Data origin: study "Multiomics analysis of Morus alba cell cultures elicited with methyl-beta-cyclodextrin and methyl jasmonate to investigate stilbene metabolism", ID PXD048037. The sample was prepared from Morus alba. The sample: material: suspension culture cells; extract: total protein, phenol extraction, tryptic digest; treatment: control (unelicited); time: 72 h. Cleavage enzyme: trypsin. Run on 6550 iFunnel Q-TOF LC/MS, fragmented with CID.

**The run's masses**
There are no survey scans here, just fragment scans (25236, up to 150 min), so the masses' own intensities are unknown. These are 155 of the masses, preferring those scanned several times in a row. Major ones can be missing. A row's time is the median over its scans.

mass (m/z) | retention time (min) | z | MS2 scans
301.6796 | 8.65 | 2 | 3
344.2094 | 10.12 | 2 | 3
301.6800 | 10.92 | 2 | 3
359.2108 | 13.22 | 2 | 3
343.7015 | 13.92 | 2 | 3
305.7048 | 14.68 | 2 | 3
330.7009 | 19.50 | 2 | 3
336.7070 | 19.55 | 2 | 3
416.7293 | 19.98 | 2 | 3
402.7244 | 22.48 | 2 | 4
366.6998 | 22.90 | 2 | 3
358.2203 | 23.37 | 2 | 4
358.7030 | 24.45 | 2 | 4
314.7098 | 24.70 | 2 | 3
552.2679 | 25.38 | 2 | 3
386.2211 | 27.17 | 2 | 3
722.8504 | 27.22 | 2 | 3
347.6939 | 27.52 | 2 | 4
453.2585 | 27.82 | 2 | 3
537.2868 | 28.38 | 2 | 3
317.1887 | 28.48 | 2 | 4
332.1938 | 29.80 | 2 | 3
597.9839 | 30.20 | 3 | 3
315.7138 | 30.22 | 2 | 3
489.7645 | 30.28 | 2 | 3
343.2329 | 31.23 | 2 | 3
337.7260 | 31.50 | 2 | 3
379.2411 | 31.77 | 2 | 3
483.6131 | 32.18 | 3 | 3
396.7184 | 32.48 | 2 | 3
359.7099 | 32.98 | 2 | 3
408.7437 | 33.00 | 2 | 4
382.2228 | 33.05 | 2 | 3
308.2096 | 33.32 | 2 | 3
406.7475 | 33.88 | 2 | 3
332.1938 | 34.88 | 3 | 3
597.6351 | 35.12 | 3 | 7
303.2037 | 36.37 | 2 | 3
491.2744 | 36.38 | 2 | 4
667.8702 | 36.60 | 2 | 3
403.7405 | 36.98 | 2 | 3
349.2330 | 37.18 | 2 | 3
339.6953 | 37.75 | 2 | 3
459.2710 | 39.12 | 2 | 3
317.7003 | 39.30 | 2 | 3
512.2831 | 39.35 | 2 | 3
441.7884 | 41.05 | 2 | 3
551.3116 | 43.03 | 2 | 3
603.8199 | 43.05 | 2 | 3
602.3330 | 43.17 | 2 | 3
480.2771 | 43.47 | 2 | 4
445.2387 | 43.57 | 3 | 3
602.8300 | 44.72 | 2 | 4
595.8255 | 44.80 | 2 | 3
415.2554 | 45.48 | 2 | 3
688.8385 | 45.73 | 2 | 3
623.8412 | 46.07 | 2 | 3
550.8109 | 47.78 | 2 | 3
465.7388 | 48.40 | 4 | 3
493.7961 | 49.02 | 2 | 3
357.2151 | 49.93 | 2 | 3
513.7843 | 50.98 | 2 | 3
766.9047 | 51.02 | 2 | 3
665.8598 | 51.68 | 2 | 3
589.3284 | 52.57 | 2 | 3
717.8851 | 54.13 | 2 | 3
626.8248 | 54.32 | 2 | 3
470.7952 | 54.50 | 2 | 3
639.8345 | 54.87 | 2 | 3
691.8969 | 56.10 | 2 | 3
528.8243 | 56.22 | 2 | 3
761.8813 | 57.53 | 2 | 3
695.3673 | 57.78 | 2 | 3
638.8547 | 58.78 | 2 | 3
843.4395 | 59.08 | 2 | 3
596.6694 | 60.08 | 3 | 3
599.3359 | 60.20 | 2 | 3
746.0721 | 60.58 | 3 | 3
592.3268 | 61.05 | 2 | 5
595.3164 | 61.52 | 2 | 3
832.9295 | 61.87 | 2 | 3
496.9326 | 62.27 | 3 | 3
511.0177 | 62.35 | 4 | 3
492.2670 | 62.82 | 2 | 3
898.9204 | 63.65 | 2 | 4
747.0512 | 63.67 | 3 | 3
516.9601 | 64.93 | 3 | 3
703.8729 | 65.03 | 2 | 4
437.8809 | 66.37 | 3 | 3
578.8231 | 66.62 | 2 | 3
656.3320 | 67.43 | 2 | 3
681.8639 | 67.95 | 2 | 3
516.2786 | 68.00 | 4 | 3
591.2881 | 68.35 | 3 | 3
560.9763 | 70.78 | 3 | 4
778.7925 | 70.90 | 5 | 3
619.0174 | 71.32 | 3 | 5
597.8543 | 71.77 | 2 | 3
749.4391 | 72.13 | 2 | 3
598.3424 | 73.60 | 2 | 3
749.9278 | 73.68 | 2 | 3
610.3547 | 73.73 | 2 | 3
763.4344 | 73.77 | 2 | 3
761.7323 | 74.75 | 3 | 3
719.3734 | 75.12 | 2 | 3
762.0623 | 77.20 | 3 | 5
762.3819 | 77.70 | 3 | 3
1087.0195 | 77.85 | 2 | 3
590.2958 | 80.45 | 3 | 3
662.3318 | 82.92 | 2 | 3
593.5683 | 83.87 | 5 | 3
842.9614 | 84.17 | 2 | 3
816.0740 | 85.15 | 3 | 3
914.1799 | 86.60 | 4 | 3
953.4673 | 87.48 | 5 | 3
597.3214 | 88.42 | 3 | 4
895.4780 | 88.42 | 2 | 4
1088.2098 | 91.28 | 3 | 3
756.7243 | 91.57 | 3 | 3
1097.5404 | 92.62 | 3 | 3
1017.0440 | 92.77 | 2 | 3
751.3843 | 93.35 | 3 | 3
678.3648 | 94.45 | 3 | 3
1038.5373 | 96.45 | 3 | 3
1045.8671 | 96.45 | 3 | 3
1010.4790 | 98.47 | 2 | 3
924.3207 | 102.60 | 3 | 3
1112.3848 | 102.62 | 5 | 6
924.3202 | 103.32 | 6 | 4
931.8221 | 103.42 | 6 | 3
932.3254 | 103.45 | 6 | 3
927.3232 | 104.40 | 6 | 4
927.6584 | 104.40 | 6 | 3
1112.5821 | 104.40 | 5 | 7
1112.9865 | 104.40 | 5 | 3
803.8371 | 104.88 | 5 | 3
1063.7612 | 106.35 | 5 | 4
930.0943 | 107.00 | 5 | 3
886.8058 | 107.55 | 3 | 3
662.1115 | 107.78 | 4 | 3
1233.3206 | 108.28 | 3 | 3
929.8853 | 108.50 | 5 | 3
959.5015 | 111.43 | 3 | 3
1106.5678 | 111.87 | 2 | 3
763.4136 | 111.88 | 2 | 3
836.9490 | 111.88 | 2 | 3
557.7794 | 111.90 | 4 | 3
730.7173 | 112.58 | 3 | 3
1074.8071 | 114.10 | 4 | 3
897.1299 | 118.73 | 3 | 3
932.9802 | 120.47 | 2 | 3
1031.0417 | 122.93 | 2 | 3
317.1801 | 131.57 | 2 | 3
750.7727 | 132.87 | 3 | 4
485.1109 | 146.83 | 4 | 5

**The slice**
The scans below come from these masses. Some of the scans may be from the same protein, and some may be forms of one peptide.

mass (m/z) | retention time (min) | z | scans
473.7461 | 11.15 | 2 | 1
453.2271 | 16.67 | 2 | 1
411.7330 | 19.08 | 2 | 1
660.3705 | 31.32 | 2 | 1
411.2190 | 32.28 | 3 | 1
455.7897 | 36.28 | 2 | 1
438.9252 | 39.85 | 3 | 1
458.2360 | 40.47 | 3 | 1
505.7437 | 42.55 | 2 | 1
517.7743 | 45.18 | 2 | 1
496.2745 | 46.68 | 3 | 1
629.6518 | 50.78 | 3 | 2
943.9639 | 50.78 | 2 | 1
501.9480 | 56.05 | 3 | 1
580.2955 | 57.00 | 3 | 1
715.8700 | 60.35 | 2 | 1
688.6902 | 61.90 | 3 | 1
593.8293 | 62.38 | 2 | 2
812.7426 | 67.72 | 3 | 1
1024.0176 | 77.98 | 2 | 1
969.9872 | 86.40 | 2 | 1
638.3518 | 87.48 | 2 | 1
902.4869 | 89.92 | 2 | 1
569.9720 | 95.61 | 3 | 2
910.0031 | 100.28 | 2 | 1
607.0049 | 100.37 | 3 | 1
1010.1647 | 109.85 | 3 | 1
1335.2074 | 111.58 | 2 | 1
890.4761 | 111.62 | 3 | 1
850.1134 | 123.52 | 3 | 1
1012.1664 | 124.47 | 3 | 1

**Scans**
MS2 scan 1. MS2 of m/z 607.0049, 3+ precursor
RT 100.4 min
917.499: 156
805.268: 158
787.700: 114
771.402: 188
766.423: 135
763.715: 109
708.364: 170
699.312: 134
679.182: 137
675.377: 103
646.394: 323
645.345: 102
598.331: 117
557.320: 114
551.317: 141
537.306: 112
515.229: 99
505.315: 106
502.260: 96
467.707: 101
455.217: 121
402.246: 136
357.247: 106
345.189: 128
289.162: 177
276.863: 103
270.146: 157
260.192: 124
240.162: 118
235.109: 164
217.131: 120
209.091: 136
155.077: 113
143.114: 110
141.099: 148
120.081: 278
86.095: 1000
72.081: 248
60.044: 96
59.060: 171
Sequence: TSVPGIFSIGDVAAFPLK
Conf.: 90%
Not ruled out: none
Protein: monodehydroascorbate reductase (NADH) (L484_024220, W9QH91, Morus notabilis)
Matched peaks: immonium S 60.044, immonium V 72.081, immonium L/I 86.095, immonium F 120.081, y2 260.192, b3-H2O 270.146, y3 357.247, int PGIFS 502.260, b6-H2O 537.306, y6 646.394, y15 2+ 766.423, b8-H2O 771.402, y9 917.499

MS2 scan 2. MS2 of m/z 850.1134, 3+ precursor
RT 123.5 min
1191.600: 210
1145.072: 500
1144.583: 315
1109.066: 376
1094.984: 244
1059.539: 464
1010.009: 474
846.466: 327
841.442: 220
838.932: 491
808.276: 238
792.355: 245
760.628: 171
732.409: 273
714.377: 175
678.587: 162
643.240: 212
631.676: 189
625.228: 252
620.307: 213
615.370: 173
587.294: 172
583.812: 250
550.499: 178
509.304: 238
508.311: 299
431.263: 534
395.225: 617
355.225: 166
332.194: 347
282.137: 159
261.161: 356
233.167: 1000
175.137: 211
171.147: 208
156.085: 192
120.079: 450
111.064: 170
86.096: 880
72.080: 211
Sequence: LFAVVDDIFCLFNGHIENVAALK
Conf.: 90%
Not ruled out: none
Protein: DUF3700 domain-containing protein (L484_013333, W9S8D5, Morus notabilis)
Matched peaks: immonium V 72.080, immonium L/I 86.096, immonium F 120.079, a2 233.167, b2 261.161, b3 332.194, b4 431.263, y6 615.370, y18 2+ 1010.009, y19 2+ 1059.539, y20 2+ 1109.066, y21 2+ 1144.583, b21 2+ 1145.072

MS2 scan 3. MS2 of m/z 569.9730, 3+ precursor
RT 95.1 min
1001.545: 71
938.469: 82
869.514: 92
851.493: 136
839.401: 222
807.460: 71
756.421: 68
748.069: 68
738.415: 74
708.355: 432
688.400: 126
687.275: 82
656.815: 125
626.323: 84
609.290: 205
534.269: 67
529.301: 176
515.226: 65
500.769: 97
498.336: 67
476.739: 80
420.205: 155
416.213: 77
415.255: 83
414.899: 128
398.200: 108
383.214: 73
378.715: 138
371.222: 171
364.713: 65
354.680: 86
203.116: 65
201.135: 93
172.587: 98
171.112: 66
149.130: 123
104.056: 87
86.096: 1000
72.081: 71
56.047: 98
Sequence: TVKEAVAAVPDNSKTR, carrying a sodium ion in place of a proton (+21.982 Da) at an undetermined site
Conf.: 40%
Not ruled out: none
Protein: Pectinesterase (L484_012896, W9S4J9, Morus notabilis), if the peptide is right
Matched peaks: immonium V 72.081, y7 2+ 420.205, b5 529.301, y7 839.401, b9 869.514, y8 938.469

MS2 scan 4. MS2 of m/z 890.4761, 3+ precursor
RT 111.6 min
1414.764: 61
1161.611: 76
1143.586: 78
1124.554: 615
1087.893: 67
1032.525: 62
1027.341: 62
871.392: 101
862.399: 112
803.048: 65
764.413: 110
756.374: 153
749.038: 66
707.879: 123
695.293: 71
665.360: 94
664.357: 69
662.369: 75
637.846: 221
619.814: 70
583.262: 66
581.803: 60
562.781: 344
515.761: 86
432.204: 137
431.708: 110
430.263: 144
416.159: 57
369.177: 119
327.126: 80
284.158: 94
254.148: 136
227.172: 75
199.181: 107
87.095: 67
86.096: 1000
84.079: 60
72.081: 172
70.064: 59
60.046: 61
Sequence: LLADQSFVSSILASLPGVDPNDPSVK
Conf.: 60%
Not ruled out: none
Protein: 26S proteasome non-ATPase regulatory subunit 4 homolog (L484_026664, W9T0R3, Morus notabilis), if the peptide is right
Matched peaks: immonium P 70.064, immonium V 72.081, immonium L/I 86.096, a2 199.181, b2 227.172, int PGV 254.148, int PSV 284.158, int DPN 327.126, int PGVD 369.177, y4 430.263, y11 2+ 562.781, y11 1124.554, b11-H2O 1143.586, b11 1161.611, b14-H2O 1414.764

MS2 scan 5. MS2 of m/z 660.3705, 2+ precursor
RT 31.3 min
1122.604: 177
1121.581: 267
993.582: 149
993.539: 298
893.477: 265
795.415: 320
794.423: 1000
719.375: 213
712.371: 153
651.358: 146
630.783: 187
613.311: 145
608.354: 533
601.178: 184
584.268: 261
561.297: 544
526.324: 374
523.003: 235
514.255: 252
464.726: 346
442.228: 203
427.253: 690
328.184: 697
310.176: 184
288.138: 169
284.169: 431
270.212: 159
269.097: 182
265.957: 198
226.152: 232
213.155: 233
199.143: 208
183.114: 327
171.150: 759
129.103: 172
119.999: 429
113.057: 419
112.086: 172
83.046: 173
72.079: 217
Sequence: VVEVVGEPAGVHK
Conf.: 99%
Not ruled out: none
Protein: Poly(RC)-binding protein 1 (L484_024555, W9RHP7, Morus notabilis)
Matched peaks: immonium V 72.079, y1-H2O 129.103, a2 171.150, b2 199.143, y2 284.169, b3-H2O 310.176, b3 328.184, b4 427.253, b5 526.324, y11 2+ 561.297, y6 608.354, precursor-H2O 2+ 651.358, y7-H2O 719.375, y9 893.477, y11 1121.581

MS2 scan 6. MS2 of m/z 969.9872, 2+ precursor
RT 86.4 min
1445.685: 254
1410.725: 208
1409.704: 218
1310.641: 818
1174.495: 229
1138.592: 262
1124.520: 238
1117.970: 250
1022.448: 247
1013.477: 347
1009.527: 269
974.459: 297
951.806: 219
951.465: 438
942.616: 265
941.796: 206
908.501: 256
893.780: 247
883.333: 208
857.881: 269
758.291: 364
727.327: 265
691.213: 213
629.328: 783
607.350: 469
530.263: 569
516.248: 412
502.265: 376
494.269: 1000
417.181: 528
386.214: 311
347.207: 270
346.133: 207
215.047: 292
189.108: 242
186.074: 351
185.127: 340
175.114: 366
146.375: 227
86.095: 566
Sequence: IAECLVGDETGMIIFTAR
Conf.: 99%
Not ruled out: none
Protein: Single-stranded DNA binding protein Ssb-like OB fold domain-containing protein (L484_027775, W9RCR1, Morus notabilis)
Matched peaks: immonium L/I 86.095, b2 185.127, y3 347.207, b4 417.181, y4 494.269, a5 502.265, b5 530.263, y5 607.350, b6 629.328, y8 908.501, b10-H2O 1013.477, y10 1138.592, y12 1310.641, y13 1409.704, b14 1445.685

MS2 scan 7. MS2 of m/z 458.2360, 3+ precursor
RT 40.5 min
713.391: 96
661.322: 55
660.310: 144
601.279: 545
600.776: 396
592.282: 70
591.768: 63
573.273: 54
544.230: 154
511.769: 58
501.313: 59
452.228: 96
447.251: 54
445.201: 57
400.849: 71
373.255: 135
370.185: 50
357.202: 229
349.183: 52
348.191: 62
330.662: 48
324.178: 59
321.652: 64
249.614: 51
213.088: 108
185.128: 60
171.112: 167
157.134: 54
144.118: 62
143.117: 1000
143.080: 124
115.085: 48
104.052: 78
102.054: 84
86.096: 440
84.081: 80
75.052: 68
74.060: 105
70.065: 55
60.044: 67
Sequence: DRGPFSPDQVVR
Conf.: 90%
Not ruled out: none
Protein: DUF3700 domain-containing protein (L484_013333, W9S8D5, Morus notabilis)
Matched peaks: immonium S 60.044, immonium P 70.065, b6-H2O 2+ 321.652, b6 2+ 330.662, y6-H2O 2+ 348.191, y6 2+ 357.202, b7-H2O 2+ 370.185, y3 373.255, precursor-H2O 3+ 452.228, y4 501.313, b5 573.273, b6 660.310, y6 713.391

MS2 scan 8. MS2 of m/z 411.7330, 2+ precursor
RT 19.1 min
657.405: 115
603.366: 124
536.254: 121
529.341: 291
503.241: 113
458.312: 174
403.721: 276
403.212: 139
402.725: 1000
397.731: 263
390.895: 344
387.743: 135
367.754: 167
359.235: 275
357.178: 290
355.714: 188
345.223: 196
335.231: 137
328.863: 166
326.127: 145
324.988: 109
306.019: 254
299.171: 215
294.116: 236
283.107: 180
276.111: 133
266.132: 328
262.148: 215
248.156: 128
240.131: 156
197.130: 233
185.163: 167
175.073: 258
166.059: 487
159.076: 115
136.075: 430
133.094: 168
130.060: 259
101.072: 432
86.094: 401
Sequence: [+27.9949]-HQAVALR
Conf.: 90%
Not ruled out: none
Protein: Pectinesterase (L484_012896, W9S4J9, Morus notabilis)
Matched peaks: immonium L/I 86.094, b1 166.059, b2-H2O 276.111, b2 294.116, int QAV 299.171, y3 359.235, precursor-H2O 2+ 402.725, precursor-NH3 2+ 403.212, y4 458.312, y5 529.341, y6 657.405

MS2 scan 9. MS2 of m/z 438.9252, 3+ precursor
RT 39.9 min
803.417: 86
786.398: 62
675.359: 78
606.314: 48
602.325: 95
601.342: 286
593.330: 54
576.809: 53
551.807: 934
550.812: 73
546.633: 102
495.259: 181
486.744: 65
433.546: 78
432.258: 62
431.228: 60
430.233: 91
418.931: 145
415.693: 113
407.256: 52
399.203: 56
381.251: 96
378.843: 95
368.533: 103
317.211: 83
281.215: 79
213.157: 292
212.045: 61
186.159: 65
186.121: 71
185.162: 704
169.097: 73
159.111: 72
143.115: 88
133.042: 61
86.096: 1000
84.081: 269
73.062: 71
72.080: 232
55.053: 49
Sequence: IVISVQDKDGLK
Conf.: 99%
Not ruled out: none
Protein: Rad60/SUMO-like domain-containing protein (L484_017340, W9RRP1, Morus notabilis)
Matched peaks: immonium V 72.080, immonium K-NH3 84.081, immonium L/I 86.096, y3 2+ 159.111, a2 185.162, b2 213.157, y3 317.211, y9-NH3 2+ 486.744, y9 2+ 495.259, y10 2+ 551.807, y11 2+ 601.342, y6 675.359, y7-NH3 786.398, y7 803.417

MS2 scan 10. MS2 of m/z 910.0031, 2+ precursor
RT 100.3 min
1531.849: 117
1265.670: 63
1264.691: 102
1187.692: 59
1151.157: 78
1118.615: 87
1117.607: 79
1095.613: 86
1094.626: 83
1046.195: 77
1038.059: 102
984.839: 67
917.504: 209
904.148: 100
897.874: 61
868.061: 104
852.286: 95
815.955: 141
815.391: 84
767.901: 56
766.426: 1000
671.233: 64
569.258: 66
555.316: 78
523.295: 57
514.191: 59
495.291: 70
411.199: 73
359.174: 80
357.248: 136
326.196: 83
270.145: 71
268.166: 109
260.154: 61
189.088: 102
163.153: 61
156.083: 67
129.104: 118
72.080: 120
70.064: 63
The same neutral mass as scan 1, in a different charge state and at about the same time. The peaks in common include that scan's y3, y9 and y15 2+.
Sequence: TSVPGIFSIGDVAAFPLK
Conf.: 90%
Not ruled out: none
Protein: monodehydroascorbate reductase (NADH) (L484_024220, W9QH91, Morus notabilis)
Matched peaks: immonium P 70.064, immonium V 72.080, b2 189.088, int PGI 268.166, b3-H2O 270.145, y3 357.248, b6 555.316, y15 2+ 766.426, y16 2+ 815.955, y9 917.504, y11 1117.607, y11 isotope 1118.615, y12 1264.691, y15 1531.849

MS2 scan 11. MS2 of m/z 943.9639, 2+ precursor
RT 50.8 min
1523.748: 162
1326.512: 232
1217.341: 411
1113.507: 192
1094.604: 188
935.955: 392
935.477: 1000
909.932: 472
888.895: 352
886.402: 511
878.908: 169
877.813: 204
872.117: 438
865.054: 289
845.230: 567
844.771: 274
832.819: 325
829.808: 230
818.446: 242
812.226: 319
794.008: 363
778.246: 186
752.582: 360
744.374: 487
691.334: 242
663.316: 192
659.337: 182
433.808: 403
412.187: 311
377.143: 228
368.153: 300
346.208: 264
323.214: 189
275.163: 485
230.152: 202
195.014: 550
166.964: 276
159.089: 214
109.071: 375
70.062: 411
Sequence: VNWAGYHVITSPSEAQK
Conf.: 60%
Not ruled out: none
Protein: Pectinesterase (L484_012896, W9S4J9, Morus notabilis), if the peptide is right
Matched peaks: immonium P 70.062, immonium W 159.089, y3 346.208, y6 659.337, y14 2+ 744.374, precursor-NH3 2+ 935.477, b14-H2O 1523.748

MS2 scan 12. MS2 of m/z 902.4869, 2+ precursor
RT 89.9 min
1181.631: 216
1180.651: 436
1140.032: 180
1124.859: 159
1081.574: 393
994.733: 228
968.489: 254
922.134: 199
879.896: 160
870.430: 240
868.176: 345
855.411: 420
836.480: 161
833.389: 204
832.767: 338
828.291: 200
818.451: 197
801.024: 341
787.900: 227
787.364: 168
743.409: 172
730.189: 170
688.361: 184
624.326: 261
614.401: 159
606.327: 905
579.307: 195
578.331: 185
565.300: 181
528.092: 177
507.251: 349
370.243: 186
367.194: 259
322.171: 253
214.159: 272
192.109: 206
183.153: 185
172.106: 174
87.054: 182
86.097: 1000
Sequence: EPLANVVLLDYISTEK
Conf.: 90%
Not ruled out: none
Protein: MPN domain-containing protein (L484_014870, W9S237, Morus notabilis)
Matched peaks: immonium L/I 86.097, immonium N 87.054, b3-H2O 322.171, b5-H2O 507.251, b6-H2O 606.327, b6 624.326, b8 836.480, y7 855.411, y8 968.489, y9 1081.574, y10 1180.651

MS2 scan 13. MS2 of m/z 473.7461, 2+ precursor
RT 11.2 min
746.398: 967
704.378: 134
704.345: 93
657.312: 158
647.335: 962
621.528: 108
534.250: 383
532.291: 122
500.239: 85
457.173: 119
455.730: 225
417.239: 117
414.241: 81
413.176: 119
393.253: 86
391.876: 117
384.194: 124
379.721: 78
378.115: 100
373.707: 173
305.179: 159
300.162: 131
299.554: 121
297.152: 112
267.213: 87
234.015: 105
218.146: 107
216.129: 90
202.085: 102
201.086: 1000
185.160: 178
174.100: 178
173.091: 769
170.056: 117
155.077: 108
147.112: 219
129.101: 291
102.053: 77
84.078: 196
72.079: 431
Sequence: AEVIDNSAK
Conf.: 99%
Not ruled out: none
Protein: Cysteine proteinase inhibitor (L484_024003, W9RNY7, Morus notabilis)
Matched peaks: immonium V 72.079, immonium E 102.053, y1-H2O 129.101, y1 147.112, a2 173.091, b2 201.086, y2 218.146, y3 305.179, y7 2+ 373.707, y5 534.250, y6 647.335, y7 746.398

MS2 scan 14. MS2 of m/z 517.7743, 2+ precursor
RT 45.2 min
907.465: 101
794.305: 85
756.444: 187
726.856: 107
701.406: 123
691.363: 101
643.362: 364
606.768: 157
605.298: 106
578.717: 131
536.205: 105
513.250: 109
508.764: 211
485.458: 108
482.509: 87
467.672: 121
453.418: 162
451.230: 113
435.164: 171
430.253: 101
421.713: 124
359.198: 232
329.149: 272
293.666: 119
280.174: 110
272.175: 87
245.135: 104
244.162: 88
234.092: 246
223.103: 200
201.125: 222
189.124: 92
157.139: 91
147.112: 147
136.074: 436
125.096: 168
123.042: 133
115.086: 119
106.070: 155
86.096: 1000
Sequence: [+27.9949]-SYLGRPWK
Conf.: 60%
Not ruled out: none
Protein: Pectinesterase (L484_012896, W9S4J9, Morus notabilis), if the peptide is right
Matched peaks: immonium L/I 86.096, immonium Y 136.074, y1 147.112, precursor-H2O 2+ 508.764, b5 605.298, y5 643.362, y6 756.444

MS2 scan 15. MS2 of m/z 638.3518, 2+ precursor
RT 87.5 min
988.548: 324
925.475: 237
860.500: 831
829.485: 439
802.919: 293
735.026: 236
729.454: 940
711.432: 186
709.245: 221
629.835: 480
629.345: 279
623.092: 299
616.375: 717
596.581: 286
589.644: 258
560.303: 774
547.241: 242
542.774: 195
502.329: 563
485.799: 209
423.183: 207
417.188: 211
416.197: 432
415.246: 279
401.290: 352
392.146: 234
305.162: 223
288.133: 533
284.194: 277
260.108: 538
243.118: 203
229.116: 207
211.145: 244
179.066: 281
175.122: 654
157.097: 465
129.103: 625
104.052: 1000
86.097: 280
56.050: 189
Sequence: GVMQMLNTIIR
Conf.: 99%
Not ruled out: none
Protein: Glutamate--glyoxylate aminotransferase 2 (L484_027698, W9RCI8, Morus notabilis)
Matched peaks: immonium L/I 86.097, immonium M 104.052, a2 129.103, b2 157.097, y1 175.122, b3 288.133, y3 401.290, b4 416.197, y4 502.329, b5 547.241, y9 2+ 560.303, y5 616.375, precursor-H2O 2+ 629.345, precursor-NH3 2+ 629.835, y6 729.454, y7 860.500, y8 988.548

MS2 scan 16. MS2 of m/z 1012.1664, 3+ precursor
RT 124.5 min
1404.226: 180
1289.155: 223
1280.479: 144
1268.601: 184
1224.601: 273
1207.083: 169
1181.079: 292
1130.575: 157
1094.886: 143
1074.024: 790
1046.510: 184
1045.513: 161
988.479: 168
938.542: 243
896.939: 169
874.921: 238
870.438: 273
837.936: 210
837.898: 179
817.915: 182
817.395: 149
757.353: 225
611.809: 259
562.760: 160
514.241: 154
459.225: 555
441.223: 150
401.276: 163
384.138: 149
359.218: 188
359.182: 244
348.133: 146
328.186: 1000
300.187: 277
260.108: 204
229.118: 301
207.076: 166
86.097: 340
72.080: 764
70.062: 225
Sequence: [+27.9949]-TVVMQSTIGDLIDPAGWAEWDKDFALK
Conf.: 40%
Not ruled out: none
Protein: Pectinesterase (L484_012896, W9S4J9, Morus notabilis), if the peptide is right
Matched peaks: immonium V 72.080, immonium L/I 86.097, b2 229.118, int MQ 260.108, a3 300.187, b3 328.186, b4 459.225, y10 2+ 611.809, b7-H2O 757.353, y14 2+ 817.395, b8-H2O 870.438, y15 2+ 874.921, y18 2+ 1045.513, y19 2+ 1074.024, y20 2+ 1130.575, y21 2+ 1181.079, y22 2+ 1224.601

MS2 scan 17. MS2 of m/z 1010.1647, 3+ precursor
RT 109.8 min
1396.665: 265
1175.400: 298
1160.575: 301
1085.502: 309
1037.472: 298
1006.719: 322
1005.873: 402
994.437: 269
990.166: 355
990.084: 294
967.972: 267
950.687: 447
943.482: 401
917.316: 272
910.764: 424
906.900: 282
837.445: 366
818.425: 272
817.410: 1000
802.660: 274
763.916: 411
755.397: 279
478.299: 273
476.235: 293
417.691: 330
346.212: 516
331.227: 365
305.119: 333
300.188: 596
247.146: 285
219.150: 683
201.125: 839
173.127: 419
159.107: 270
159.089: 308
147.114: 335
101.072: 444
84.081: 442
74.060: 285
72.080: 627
Sequence: TVVMQSTIGDLIDPAGWAEWDKDFALK plus a sodium ion in place of a proton (+21.982 Da), site not determined
Conf.: 40%
Not ruled out: none
Protein: Pectinesterase (L484_012896, W9S4J9, Morus notabilis), if the peptide is right
Matched peaks: immonium V 72.080, y1 2+ 74.060, immonium K-NH3 84.081, immonium Q 101.072, y1 147.114, immonium W 159.089, a2 173.127, b2 201.125, b3 300.188, y4 478.299, y14 2+ 817.410

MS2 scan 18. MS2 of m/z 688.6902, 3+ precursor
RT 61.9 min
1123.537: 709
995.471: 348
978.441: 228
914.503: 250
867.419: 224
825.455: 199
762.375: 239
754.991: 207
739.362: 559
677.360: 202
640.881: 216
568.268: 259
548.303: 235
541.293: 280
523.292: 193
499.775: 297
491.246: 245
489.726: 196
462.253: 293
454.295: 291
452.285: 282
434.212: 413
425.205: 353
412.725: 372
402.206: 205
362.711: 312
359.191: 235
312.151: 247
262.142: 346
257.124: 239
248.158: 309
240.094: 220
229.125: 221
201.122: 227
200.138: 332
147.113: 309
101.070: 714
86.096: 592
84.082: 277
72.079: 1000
Sequence: QVDVVISTVGAQQFTDQTK
Conf.: 90%
Not ruled out: none
Protein: NmrA-like domain-containing protein (L484_018564, W9QRT5, Morus notabilis)
Matched peaks: immonium V 72.079, immonium K-NH3 84.082, immonium L/I 86.096, a1 101.070, y1 147.113, a2 200.138, int IS 201.122, y2 248.158, int QQ 257.124, y3-NH3 359.191, b4-NH3 425.205, y7 2+ 434.212, y8-NH3 2+ 489.726, y4 491.246, b5-H2O 523.292, b5 541.293, y6 739.362, y14 2+ 762.375, y7 867.419, y8-NH3 978.441, y8 995.471, y10 1123.537

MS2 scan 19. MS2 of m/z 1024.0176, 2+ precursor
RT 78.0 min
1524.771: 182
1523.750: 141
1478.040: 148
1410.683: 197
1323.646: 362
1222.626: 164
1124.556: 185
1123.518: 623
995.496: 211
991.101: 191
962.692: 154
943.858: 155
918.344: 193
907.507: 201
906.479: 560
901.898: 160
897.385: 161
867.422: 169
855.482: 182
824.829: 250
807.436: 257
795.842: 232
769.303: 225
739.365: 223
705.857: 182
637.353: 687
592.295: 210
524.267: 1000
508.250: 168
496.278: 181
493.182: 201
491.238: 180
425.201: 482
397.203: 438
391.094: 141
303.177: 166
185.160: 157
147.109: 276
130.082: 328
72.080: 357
Against scan 18, the neutral mass is about 17.03 Da lighter. The peaks in common include scan 18's y4, y6, y7 and y10. Shifted by that mass: that scan's b5 to 524.267.
Sequence: [-17.0265]-QVDVVISTVGAQQFTDQTK
Conf.: 99%
Not ruled out: none
Protein: NmrA-like domain-containing protein (L484_018564, W9QRT5, Morus notabilis)
Matched peaks: immonium V 72.080, b4 425.201, y4 491.238, a5 496.278, b5 524.267, y5 592.295, b6 637.353, y13 2+ 705.857, y6 739.365, b8-H2O 807.436, y7 867.422, b9-H2O 906.479, y8 995.496, y10 1123.518, y11 1222.626, y12 1323.646, y13 1410.683, y14 1523.750

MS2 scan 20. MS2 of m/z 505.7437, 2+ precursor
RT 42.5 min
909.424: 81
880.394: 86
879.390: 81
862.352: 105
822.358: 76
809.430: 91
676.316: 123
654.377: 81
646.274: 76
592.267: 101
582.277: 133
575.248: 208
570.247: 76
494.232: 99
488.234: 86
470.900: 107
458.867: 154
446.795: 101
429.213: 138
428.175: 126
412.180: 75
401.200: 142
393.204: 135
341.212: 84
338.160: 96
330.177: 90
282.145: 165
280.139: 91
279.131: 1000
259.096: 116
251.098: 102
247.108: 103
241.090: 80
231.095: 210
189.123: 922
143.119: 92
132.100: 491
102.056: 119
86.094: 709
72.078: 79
Sequence: NSGVAYTEGL
Conf.: 90%
Not ruled out: none
Protein: Pectinesterase (L484_012896, W9S4J9, Morus notabilis)
Matched peaks: immonium V 72.078, immonium L/I 86.094, immonium E 102.056, y1 132.100, y2 189.123, int TE 231.095, b3-H2O 241.090, y4-H2O 401.200, b5-NH3 412.180, b5 429.213, b6-NH3 575.248, y5 582.277, b6 592.267, b8 822.358, b9-NH3 862.352, b9 879.390, b9 isotope 880.394

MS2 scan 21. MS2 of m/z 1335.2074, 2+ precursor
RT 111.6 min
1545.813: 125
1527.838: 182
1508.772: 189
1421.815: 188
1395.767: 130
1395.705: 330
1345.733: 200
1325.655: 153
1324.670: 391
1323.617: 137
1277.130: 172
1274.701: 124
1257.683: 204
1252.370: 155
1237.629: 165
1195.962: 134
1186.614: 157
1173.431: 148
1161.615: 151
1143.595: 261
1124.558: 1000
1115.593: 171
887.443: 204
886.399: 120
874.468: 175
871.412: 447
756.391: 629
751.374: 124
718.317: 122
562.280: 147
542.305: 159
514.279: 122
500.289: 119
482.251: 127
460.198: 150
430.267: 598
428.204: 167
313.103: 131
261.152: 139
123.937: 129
Sequence: LLADQSFVSSILASLPGVDPNDPSVK
Conf.: 90%
Not ruled out: none
Protein: 26S proteasome non-ATPase regulatory subunit 4 homolog (L484_026664, W9T0R3, Morus notabilis)
Matched peaks: y4 430.267, y7 756.391, y8 871.412, b8 874.468, y11 1124.558, b11-H2O 1143.595, b11 1161.615, y23 2+ 1186.614, y12 1237.629, b12-NH3 1257.683, b12 1274.701, y13 1324.670, b13 1345.733, y14 1395.705, y15 1508.772, b15-H2O 1527.838

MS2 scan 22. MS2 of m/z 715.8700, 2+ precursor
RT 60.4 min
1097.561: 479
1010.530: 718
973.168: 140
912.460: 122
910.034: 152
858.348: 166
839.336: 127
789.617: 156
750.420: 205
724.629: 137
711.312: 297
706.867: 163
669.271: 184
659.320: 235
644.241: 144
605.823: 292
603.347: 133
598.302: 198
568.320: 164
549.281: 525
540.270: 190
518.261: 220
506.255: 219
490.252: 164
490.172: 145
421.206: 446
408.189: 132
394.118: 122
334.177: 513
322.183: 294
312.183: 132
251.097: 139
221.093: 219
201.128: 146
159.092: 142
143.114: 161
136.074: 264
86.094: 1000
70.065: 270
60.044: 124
Sequence: GYISPYFITNQK
Conf.: 99%
Not ruled out: none
Protein: Chaperonin CPN60-2 (L484_026878, W9RE69, Morus notabilis)
Matched peaks: immonium S 60.044, immonium P 70.065, immonium L/I 86.094, immonium Y 136.074, b2 221.093, b3 334.177, int PYF 408.189, b4 421.206, y4 490.252, b5 518.261, y9-H2O 2+ 540.270, y9 2+ 549.281, y5 603.347, y10 2+ 605.823, precursor-H2O 2+ 706.867, y6 750.420, y8 1010.530, y9 1097.561

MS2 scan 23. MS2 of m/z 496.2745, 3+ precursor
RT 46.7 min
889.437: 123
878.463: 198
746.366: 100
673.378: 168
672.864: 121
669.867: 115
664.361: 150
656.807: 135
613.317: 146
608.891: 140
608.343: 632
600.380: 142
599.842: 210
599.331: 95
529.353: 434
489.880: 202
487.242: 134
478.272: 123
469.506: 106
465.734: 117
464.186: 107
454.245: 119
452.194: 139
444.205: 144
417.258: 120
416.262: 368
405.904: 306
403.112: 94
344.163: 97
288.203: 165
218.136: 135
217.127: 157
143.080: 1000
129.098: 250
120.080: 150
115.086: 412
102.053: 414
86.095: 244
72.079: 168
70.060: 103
Sequence: AAEPFKNEALQLR
Conf.: 99%
Not ruled out: none
Protein: Protein FLX-like 3 (L484_004540, W9SJA0, Morus notabilis)
Matched peaks: immonium L/I 86.095, a2 115.086, immonium F 120.080, b2 143.080, y2 288.203, y3 416.262, y10-H2O 2+ 599.331, y5 600.380, y10 2+ 608.343, y11-NH3 2+ 664.361, y11 2+ 672.864

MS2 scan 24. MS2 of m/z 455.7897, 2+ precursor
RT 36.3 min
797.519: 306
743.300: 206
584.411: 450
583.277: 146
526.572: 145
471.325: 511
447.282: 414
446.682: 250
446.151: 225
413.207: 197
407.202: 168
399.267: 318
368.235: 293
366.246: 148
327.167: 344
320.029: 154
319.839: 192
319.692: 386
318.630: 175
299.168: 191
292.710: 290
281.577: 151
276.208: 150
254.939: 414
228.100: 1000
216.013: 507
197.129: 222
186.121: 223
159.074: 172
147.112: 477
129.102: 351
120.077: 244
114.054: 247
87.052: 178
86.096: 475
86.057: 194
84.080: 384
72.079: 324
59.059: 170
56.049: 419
Sequence: [+42.0106]-ANVIPVKK
Conf.: 98%
Not ruled out: none
Protein: Putative NAD(P)H-dependent oxidoreductase 1 (L484_012247, W9RMY9, Morus notabilis)
Matched peaks: immonium V 72.079, immonium K-NH3 84.080, immonium L/I 86.096, b1 114.054, y1-H2O 129.102, y1 147.112, int PV 197.129, b2 228.100, y5 2+ 292.710, a3 299.168, b3 327.167, y7 2+ 399.267, precursor-NH3 2+ 447.282, y4 471.325, y5 584.411, y7 797.519

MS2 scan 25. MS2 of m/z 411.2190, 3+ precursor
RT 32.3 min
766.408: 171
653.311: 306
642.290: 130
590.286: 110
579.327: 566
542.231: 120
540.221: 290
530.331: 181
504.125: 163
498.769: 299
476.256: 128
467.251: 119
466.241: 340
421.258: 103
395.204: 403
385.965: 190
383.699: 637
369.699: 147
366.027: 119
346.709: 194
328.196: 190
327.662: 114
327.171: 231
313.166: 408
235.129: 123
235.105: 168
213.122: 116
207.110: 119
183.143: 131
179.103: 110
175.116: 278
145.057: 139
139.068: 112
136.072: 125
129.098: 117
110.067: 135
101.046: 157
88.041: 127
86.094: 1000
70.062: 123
Sequence: [-17.0265]-QPHHGILAYGR
Conf.: 90%
Not ruled out: none
Protein: Poly(RC)-binding protein 1 (L484_024555, W9RHP7, Morus notabilis)
Matched peaks: immonium L/I 86.094, y1 175.116, y6 2+ 346.709, b7 2+ 383.699, y3 395.204, int HGIL 421.258, y4 466.241, b5 540.221, y5 579.327, b6 653.311, b7 766.408

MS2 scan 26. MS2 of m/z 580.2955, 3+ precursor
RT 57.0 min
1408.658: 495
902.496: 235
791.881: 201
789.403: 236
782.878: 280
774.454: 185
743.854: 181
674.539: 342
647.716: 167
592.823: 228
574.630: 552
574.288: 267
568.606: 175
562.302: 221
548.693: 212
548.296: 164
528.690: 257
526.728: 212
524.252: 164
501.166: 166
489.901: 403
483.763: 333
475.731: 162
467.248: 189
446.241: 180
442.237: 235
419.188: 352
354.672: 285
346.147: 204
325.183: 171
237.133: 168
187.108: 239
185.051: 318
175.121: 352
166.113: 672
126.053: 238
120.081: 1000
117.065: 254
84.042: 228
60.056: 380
Sequence: RPPGYAFLEFDDRR
Conf.: 99%
Not ruled out: none
Protein: Serine/arginine-rich splicing factor 7 (L484_027802, W9RD44, Morus notabilis)
Matched peaks: immonium F 120.081, y2 2+ 166.113, y1 175.121, b2-NH3 237.133, y5 2+ 354.672, y6 2+ 419.188, y3 446.241, y7 2+ 475.731, precursor-H2O 3+ 574.288, b13 2+ 782.878, b7 789.403, y13 2+ 791.881, b8 902.496, b12 1408.658

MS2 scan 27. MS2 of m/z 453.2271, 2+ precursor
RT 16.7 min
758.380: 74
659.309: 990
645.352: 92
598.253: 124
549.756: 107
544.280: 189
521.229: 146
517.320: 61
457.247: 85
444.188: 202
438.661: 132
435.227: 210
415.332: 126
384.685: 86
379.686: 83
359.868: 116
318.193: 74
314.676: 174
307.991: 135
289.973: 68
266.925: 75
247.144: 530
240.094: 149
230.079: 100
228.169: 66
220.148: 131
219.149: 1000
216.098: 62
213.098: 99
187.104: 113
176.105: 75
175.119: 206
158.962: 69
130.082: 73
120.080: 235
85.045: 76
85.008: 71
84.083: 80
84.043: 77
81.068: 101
Sequence: FVDSPNAR
Conf.: 98%
Not ruled out: none
Protein: Bifunctional inhibitor/plant lipid transfer protein/seed storage helical domain-containing protein (L484_013260, W9S485, Morus notabilis)
Matched peaks: immonium F 120.080, y1 175.119, a2 219.149, b2 247.144, y7 2+ 379.686, y4 457.247, y5 544.280, y6 659.309, y7 758.380

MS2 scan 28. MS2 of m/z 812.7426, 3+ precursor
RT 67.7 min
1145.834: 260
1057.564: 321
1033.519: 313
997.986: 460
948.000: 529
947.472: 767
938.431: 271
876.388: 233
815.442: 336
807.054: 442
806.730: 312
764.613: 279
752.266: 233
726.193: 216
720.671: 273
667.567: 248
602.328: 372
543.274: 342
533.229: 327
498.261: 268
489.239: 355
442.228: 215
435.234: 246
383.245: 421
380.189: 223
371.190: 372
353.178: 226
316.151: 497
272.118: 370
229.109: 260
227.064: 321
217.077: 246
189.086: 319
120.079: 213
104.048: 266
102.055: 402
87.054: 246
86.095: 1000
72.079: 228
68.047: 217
Sequence: IGAEATPNALGMEDNDIIEVHVK
Conf.: 60%
Not ruled out: none
Protein: Rad60/SUMO-like domain-containing protein (L484_017340, W9RRP1, Morus notabilis), if the peptide is right
Matched peaks: immonium V 72.079, immonium L/I 86.095, immonium N 87.054, immonium E 102.055, b4-H2O 353.178, b4 371.190, y3 383.245, b5 442.228, b6 543.274, precursor-H2O 3+ 806.730, precursor-NH3 3+ 807.054, y17 2+ 947.472, y18 2+ 997.986, y19 2+ 1033.519

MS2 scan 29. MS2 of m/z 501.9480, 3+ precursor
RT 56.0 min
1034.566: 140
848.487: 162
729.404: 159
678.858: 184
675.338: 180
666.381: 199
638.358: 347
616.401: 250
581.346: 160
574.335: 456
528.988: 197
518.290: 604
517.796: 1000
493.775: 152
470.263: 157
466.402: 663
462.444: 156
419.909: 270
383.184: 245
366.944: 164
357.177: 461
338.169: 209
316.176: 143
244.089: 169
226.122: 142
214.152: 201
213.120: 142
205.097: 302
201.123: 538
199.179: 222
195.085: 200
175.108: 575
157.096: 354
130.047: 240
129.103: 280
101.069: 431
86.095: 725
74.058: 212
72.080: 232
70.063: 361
Sequence: LDQLPGDIAIGHVR
Conf.: 90%
Not ruled out: none
Protein: amidophosphoribosyltransferase (L484_012249, W9RA62, Morus notabilis)
Matched peaks: immonium P 70.063, immonium V 72.080, immonium L/I 86.095, a2 201.123, y4-NH3 2+ 226.122, b3 357.177, b4 470.263, y10 2+ 517.796, y11 2+ 574.335, y5 581.346, y12 2+ 638.358, y10 1034.566

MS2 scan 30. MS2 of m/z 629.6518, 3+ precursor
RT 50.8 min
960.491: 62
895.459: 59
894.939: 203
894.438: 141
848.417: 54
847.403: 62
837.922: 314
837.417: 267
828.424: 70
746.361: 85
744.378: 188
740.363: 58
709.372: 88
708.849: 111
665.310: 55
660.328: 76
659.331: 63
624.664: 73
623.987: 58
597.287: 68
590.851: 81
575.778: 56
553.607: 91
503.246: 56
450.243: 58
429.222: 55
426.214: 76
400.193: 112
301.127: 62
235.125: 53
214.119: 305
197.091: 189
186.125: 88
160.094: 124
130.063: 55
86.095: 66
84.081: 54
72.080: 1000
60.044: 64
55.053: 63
Sequence: VNWAGYHVITSPSEAQK
Conf.: 99%
Not ruled out: none
Protein: Pectinesterase (L484_012896, W9S4J9, Morus notabilis)
Matched peaks: immonium S 60.044, immonium V 72.080, immonium K-NH3 84.081, immonium L/I 86.095, a2 186.125, b2-NH3 197.091, b2 214.119, int NW 301.127, b3 400.193, precursor-NH3 3+ 623.987, y6 659.331, y13 2+ 708.849, y14 2+ 744.378, y7 746.361, y15-H2O 2+ 828.424, y15 2+ 837.417, y15 2+ isotope 837.922, y8 847.403, y16 2+ 894.438, y16 2+ isotope 894.939, y9 960.491

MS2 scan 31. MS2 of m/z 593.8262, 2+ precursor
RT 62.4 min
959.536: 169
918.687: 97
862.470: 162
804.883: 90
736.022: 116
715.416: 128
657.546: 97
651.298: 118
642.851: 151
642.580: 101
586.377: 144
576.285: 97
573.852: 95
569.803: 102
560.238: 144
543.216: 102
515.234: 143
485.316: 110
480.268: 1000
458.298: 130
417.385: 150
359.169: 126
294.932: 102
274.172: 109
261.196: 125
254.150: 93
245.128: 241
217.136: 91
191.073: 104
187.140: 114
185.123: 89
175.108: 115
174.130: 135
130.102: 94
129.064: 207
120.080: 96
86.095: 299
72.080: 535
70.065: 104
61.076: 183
Sequence: AGVPFEQGLLR
Conf.: 60%
Not ruled out: none
Protein: amidophosphoribosyltransferase (L484_012249, W9RA62, Morus notabilis), if the peptide is right
Matched peaks: immonium P 70.065, immonium V 72.080, immonium L/I 86.095, immonium F 120.080, b2 129.064, int PF 245.128, int GVP 254.150, y8 2+ 480.268, y5 586.377, y6 715.416, y7 862.470, y8 959.536

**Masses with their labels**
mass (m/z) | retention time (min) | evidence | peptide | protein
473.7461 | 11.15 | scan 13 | AEVIDNSAK | Cysteine proteinase inhibitor (W9RNY7)
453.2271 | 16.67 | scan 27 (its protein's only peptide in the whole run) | FVDSPNAR | Bifunctional inhibitor/plant lipid transfer protein/seed storage helical domain-containing protein (W9S485) (rests on one peptide)
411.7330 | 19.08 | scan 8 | [+27.9949]-HQAVALR | Pectinesterase (W9S4J9)
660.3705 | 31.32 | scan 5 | VVEVVGEPAGVHK | Poly(RC)-binding protein 1 (W9RHP7)
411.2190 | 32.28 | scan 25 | [-17.0265]-QPHHGILAYGR | Poly(RC)-binding protein 1 (W9RHP7)
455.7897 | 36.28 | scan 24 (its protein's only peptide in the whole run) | [+42.0106]-ANVIPVKK | Putative NAD(P)H-dependent oxidoreductase 1 (W9RMY9) (rests on one peptide)
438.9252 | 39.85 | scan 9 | IVISVQDKDGLK | Rad60/SUMO-like domain-containing protein (W9RRP1)
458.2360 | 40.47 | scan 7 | DRGPFSPDQVVR | DUF3700 domain-containing protein (W9S8D5)
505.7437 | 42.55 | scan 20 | NSGVAYTEGL | Pectinesterase (W9S4J9)
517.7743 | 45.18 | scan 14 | [+27.9949]-SYLGRPWK (uncertain) | Pectinesterase (W9S4J9), if the peptide is right
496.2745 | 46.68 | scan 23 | AAEPFKNEALQLR | Protein FLX-like 3 (W9SJA0)
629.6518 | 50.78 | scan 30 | VNWAGYHVITSPSEAQK | Pectinesterase (W9S4J9)
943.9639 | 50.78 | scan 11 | VNWAGYHVITSPSEAQK (uncertain) | Pectinesterase (W9S4J9), if the peptide is right
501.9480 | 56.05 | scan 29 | LDQLPGDIAIGHVR | amidophosphoribosyltransferase (W9RA62)
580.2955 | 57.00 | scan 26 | RPPGYAFLEFDDRR | Serine/arginine-rich splicing factor 7 (W9RD44)
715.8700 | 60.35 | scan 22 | GYISPYFITNQK | Chaperonin CPN60-2 (W9RE69)
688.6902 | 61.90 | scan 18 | QVDVVISTVGAQQFTDQTK | NmrA-like domain-containing protein (W9QRT5)
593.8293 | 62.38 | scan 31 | AGVPFEQGLLR (uncertain) | amidophosphoribosyltransferase (W9RA62), if the peptide is right
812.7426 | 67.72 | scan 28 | IGAEATPNALGMEDNDIIEVHVK (uncertain) | Rad60/SUMO-like domain-containing protein (W9RRP1), if the peptide is right
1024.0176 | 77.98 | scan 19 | [-17.0265]-QVDVVISTVGAQQFTDQTK | NmrA-like domain-containing protein (W9QRT5)
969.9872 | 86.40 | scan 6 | IAECLVGDETGMIIFTAR | Single-stranded DNA binding protein Ssb-like OB fold domain-containing protein (W9RCR1)
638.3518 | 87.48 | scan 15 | GVMQMLNTIIR | Glutamate--glyoxylate aminotransferase 2 (W9RCI8)
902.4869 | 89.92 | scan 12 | EPLANVVLLDYISTEK | MPN domain-containing protein (W9S237)
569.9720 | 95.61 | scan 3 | TVKEAVAAVPDNSKTR + a sodium ion in place of a proton (+21.982 Da) (site open) (only a guess) | Pectinesterase (W9S4J9), if the peptide is right
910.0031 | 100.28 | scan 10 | TSVPGIFSIGDVAAFPLK | monodehydroascorbate reductase (NADH) (W9QH91)
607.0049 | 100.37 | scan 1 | TSVPGIFSIGDVAAFPLK | monodehydroascorbate reductase (NADH) (W9QH91)
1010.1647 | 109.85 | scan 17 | TVVMQSTIGDLIDPAGWAEWDKDFALK + a sodium ion in place of a proton (+21.982 Da) (site open) (only a guess) | Pectinesterase (W9S4J9), if the peptide is right
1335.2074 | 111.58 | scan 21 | LLADQSFVSSILASLPGVDPNDPSVK | 26S proteasome non-ATPase regulatory subunit 4 homolog (W9T0R3)
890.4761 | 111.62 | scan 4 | LLADQSFVSSILASLPGVDPNDPSVK (uncertain) | 26S proteasome non-ATPase regulatory subunit 4 homolog (W9T0R3), if the peptide is right
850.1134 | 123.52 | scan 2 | LFAVVDDIFCLFNGHIENVAALK | DUF3700 domain-containing protein (W9S8D5)
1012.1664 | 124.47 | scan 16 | [+27.9949]-TVVMQSTIGDLIDPAGWAEWDKDFALK (only a guess) | Pectinesterase (W9S4J9), if the peptide is right

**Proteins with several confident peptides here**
- Scans 2 and 7: 2 peptides of DUF3700 domain-containing protein (L484_013333, W9S8D5, Morus notabilis). These scans cover residues 69-91 and 115-126 of its 251 residues.
- Scans 5 and 25: 2 peptides of Poly(RC)-binding protein 1 (L484_024555, W9RHP7, Morus notabilis). These scans cover residues 213-225 and 313-323 of its 462 residues.
- Scans 8, 20 and 30: 3 peptides of Pectinesterase (L484_012896, W9S4J9, Morus notabilis). These scans cover residues 345-351, 512-528 and 543-552 of its 552 residues. Scans 3, 11, 14, 16 and 17 may belong here too.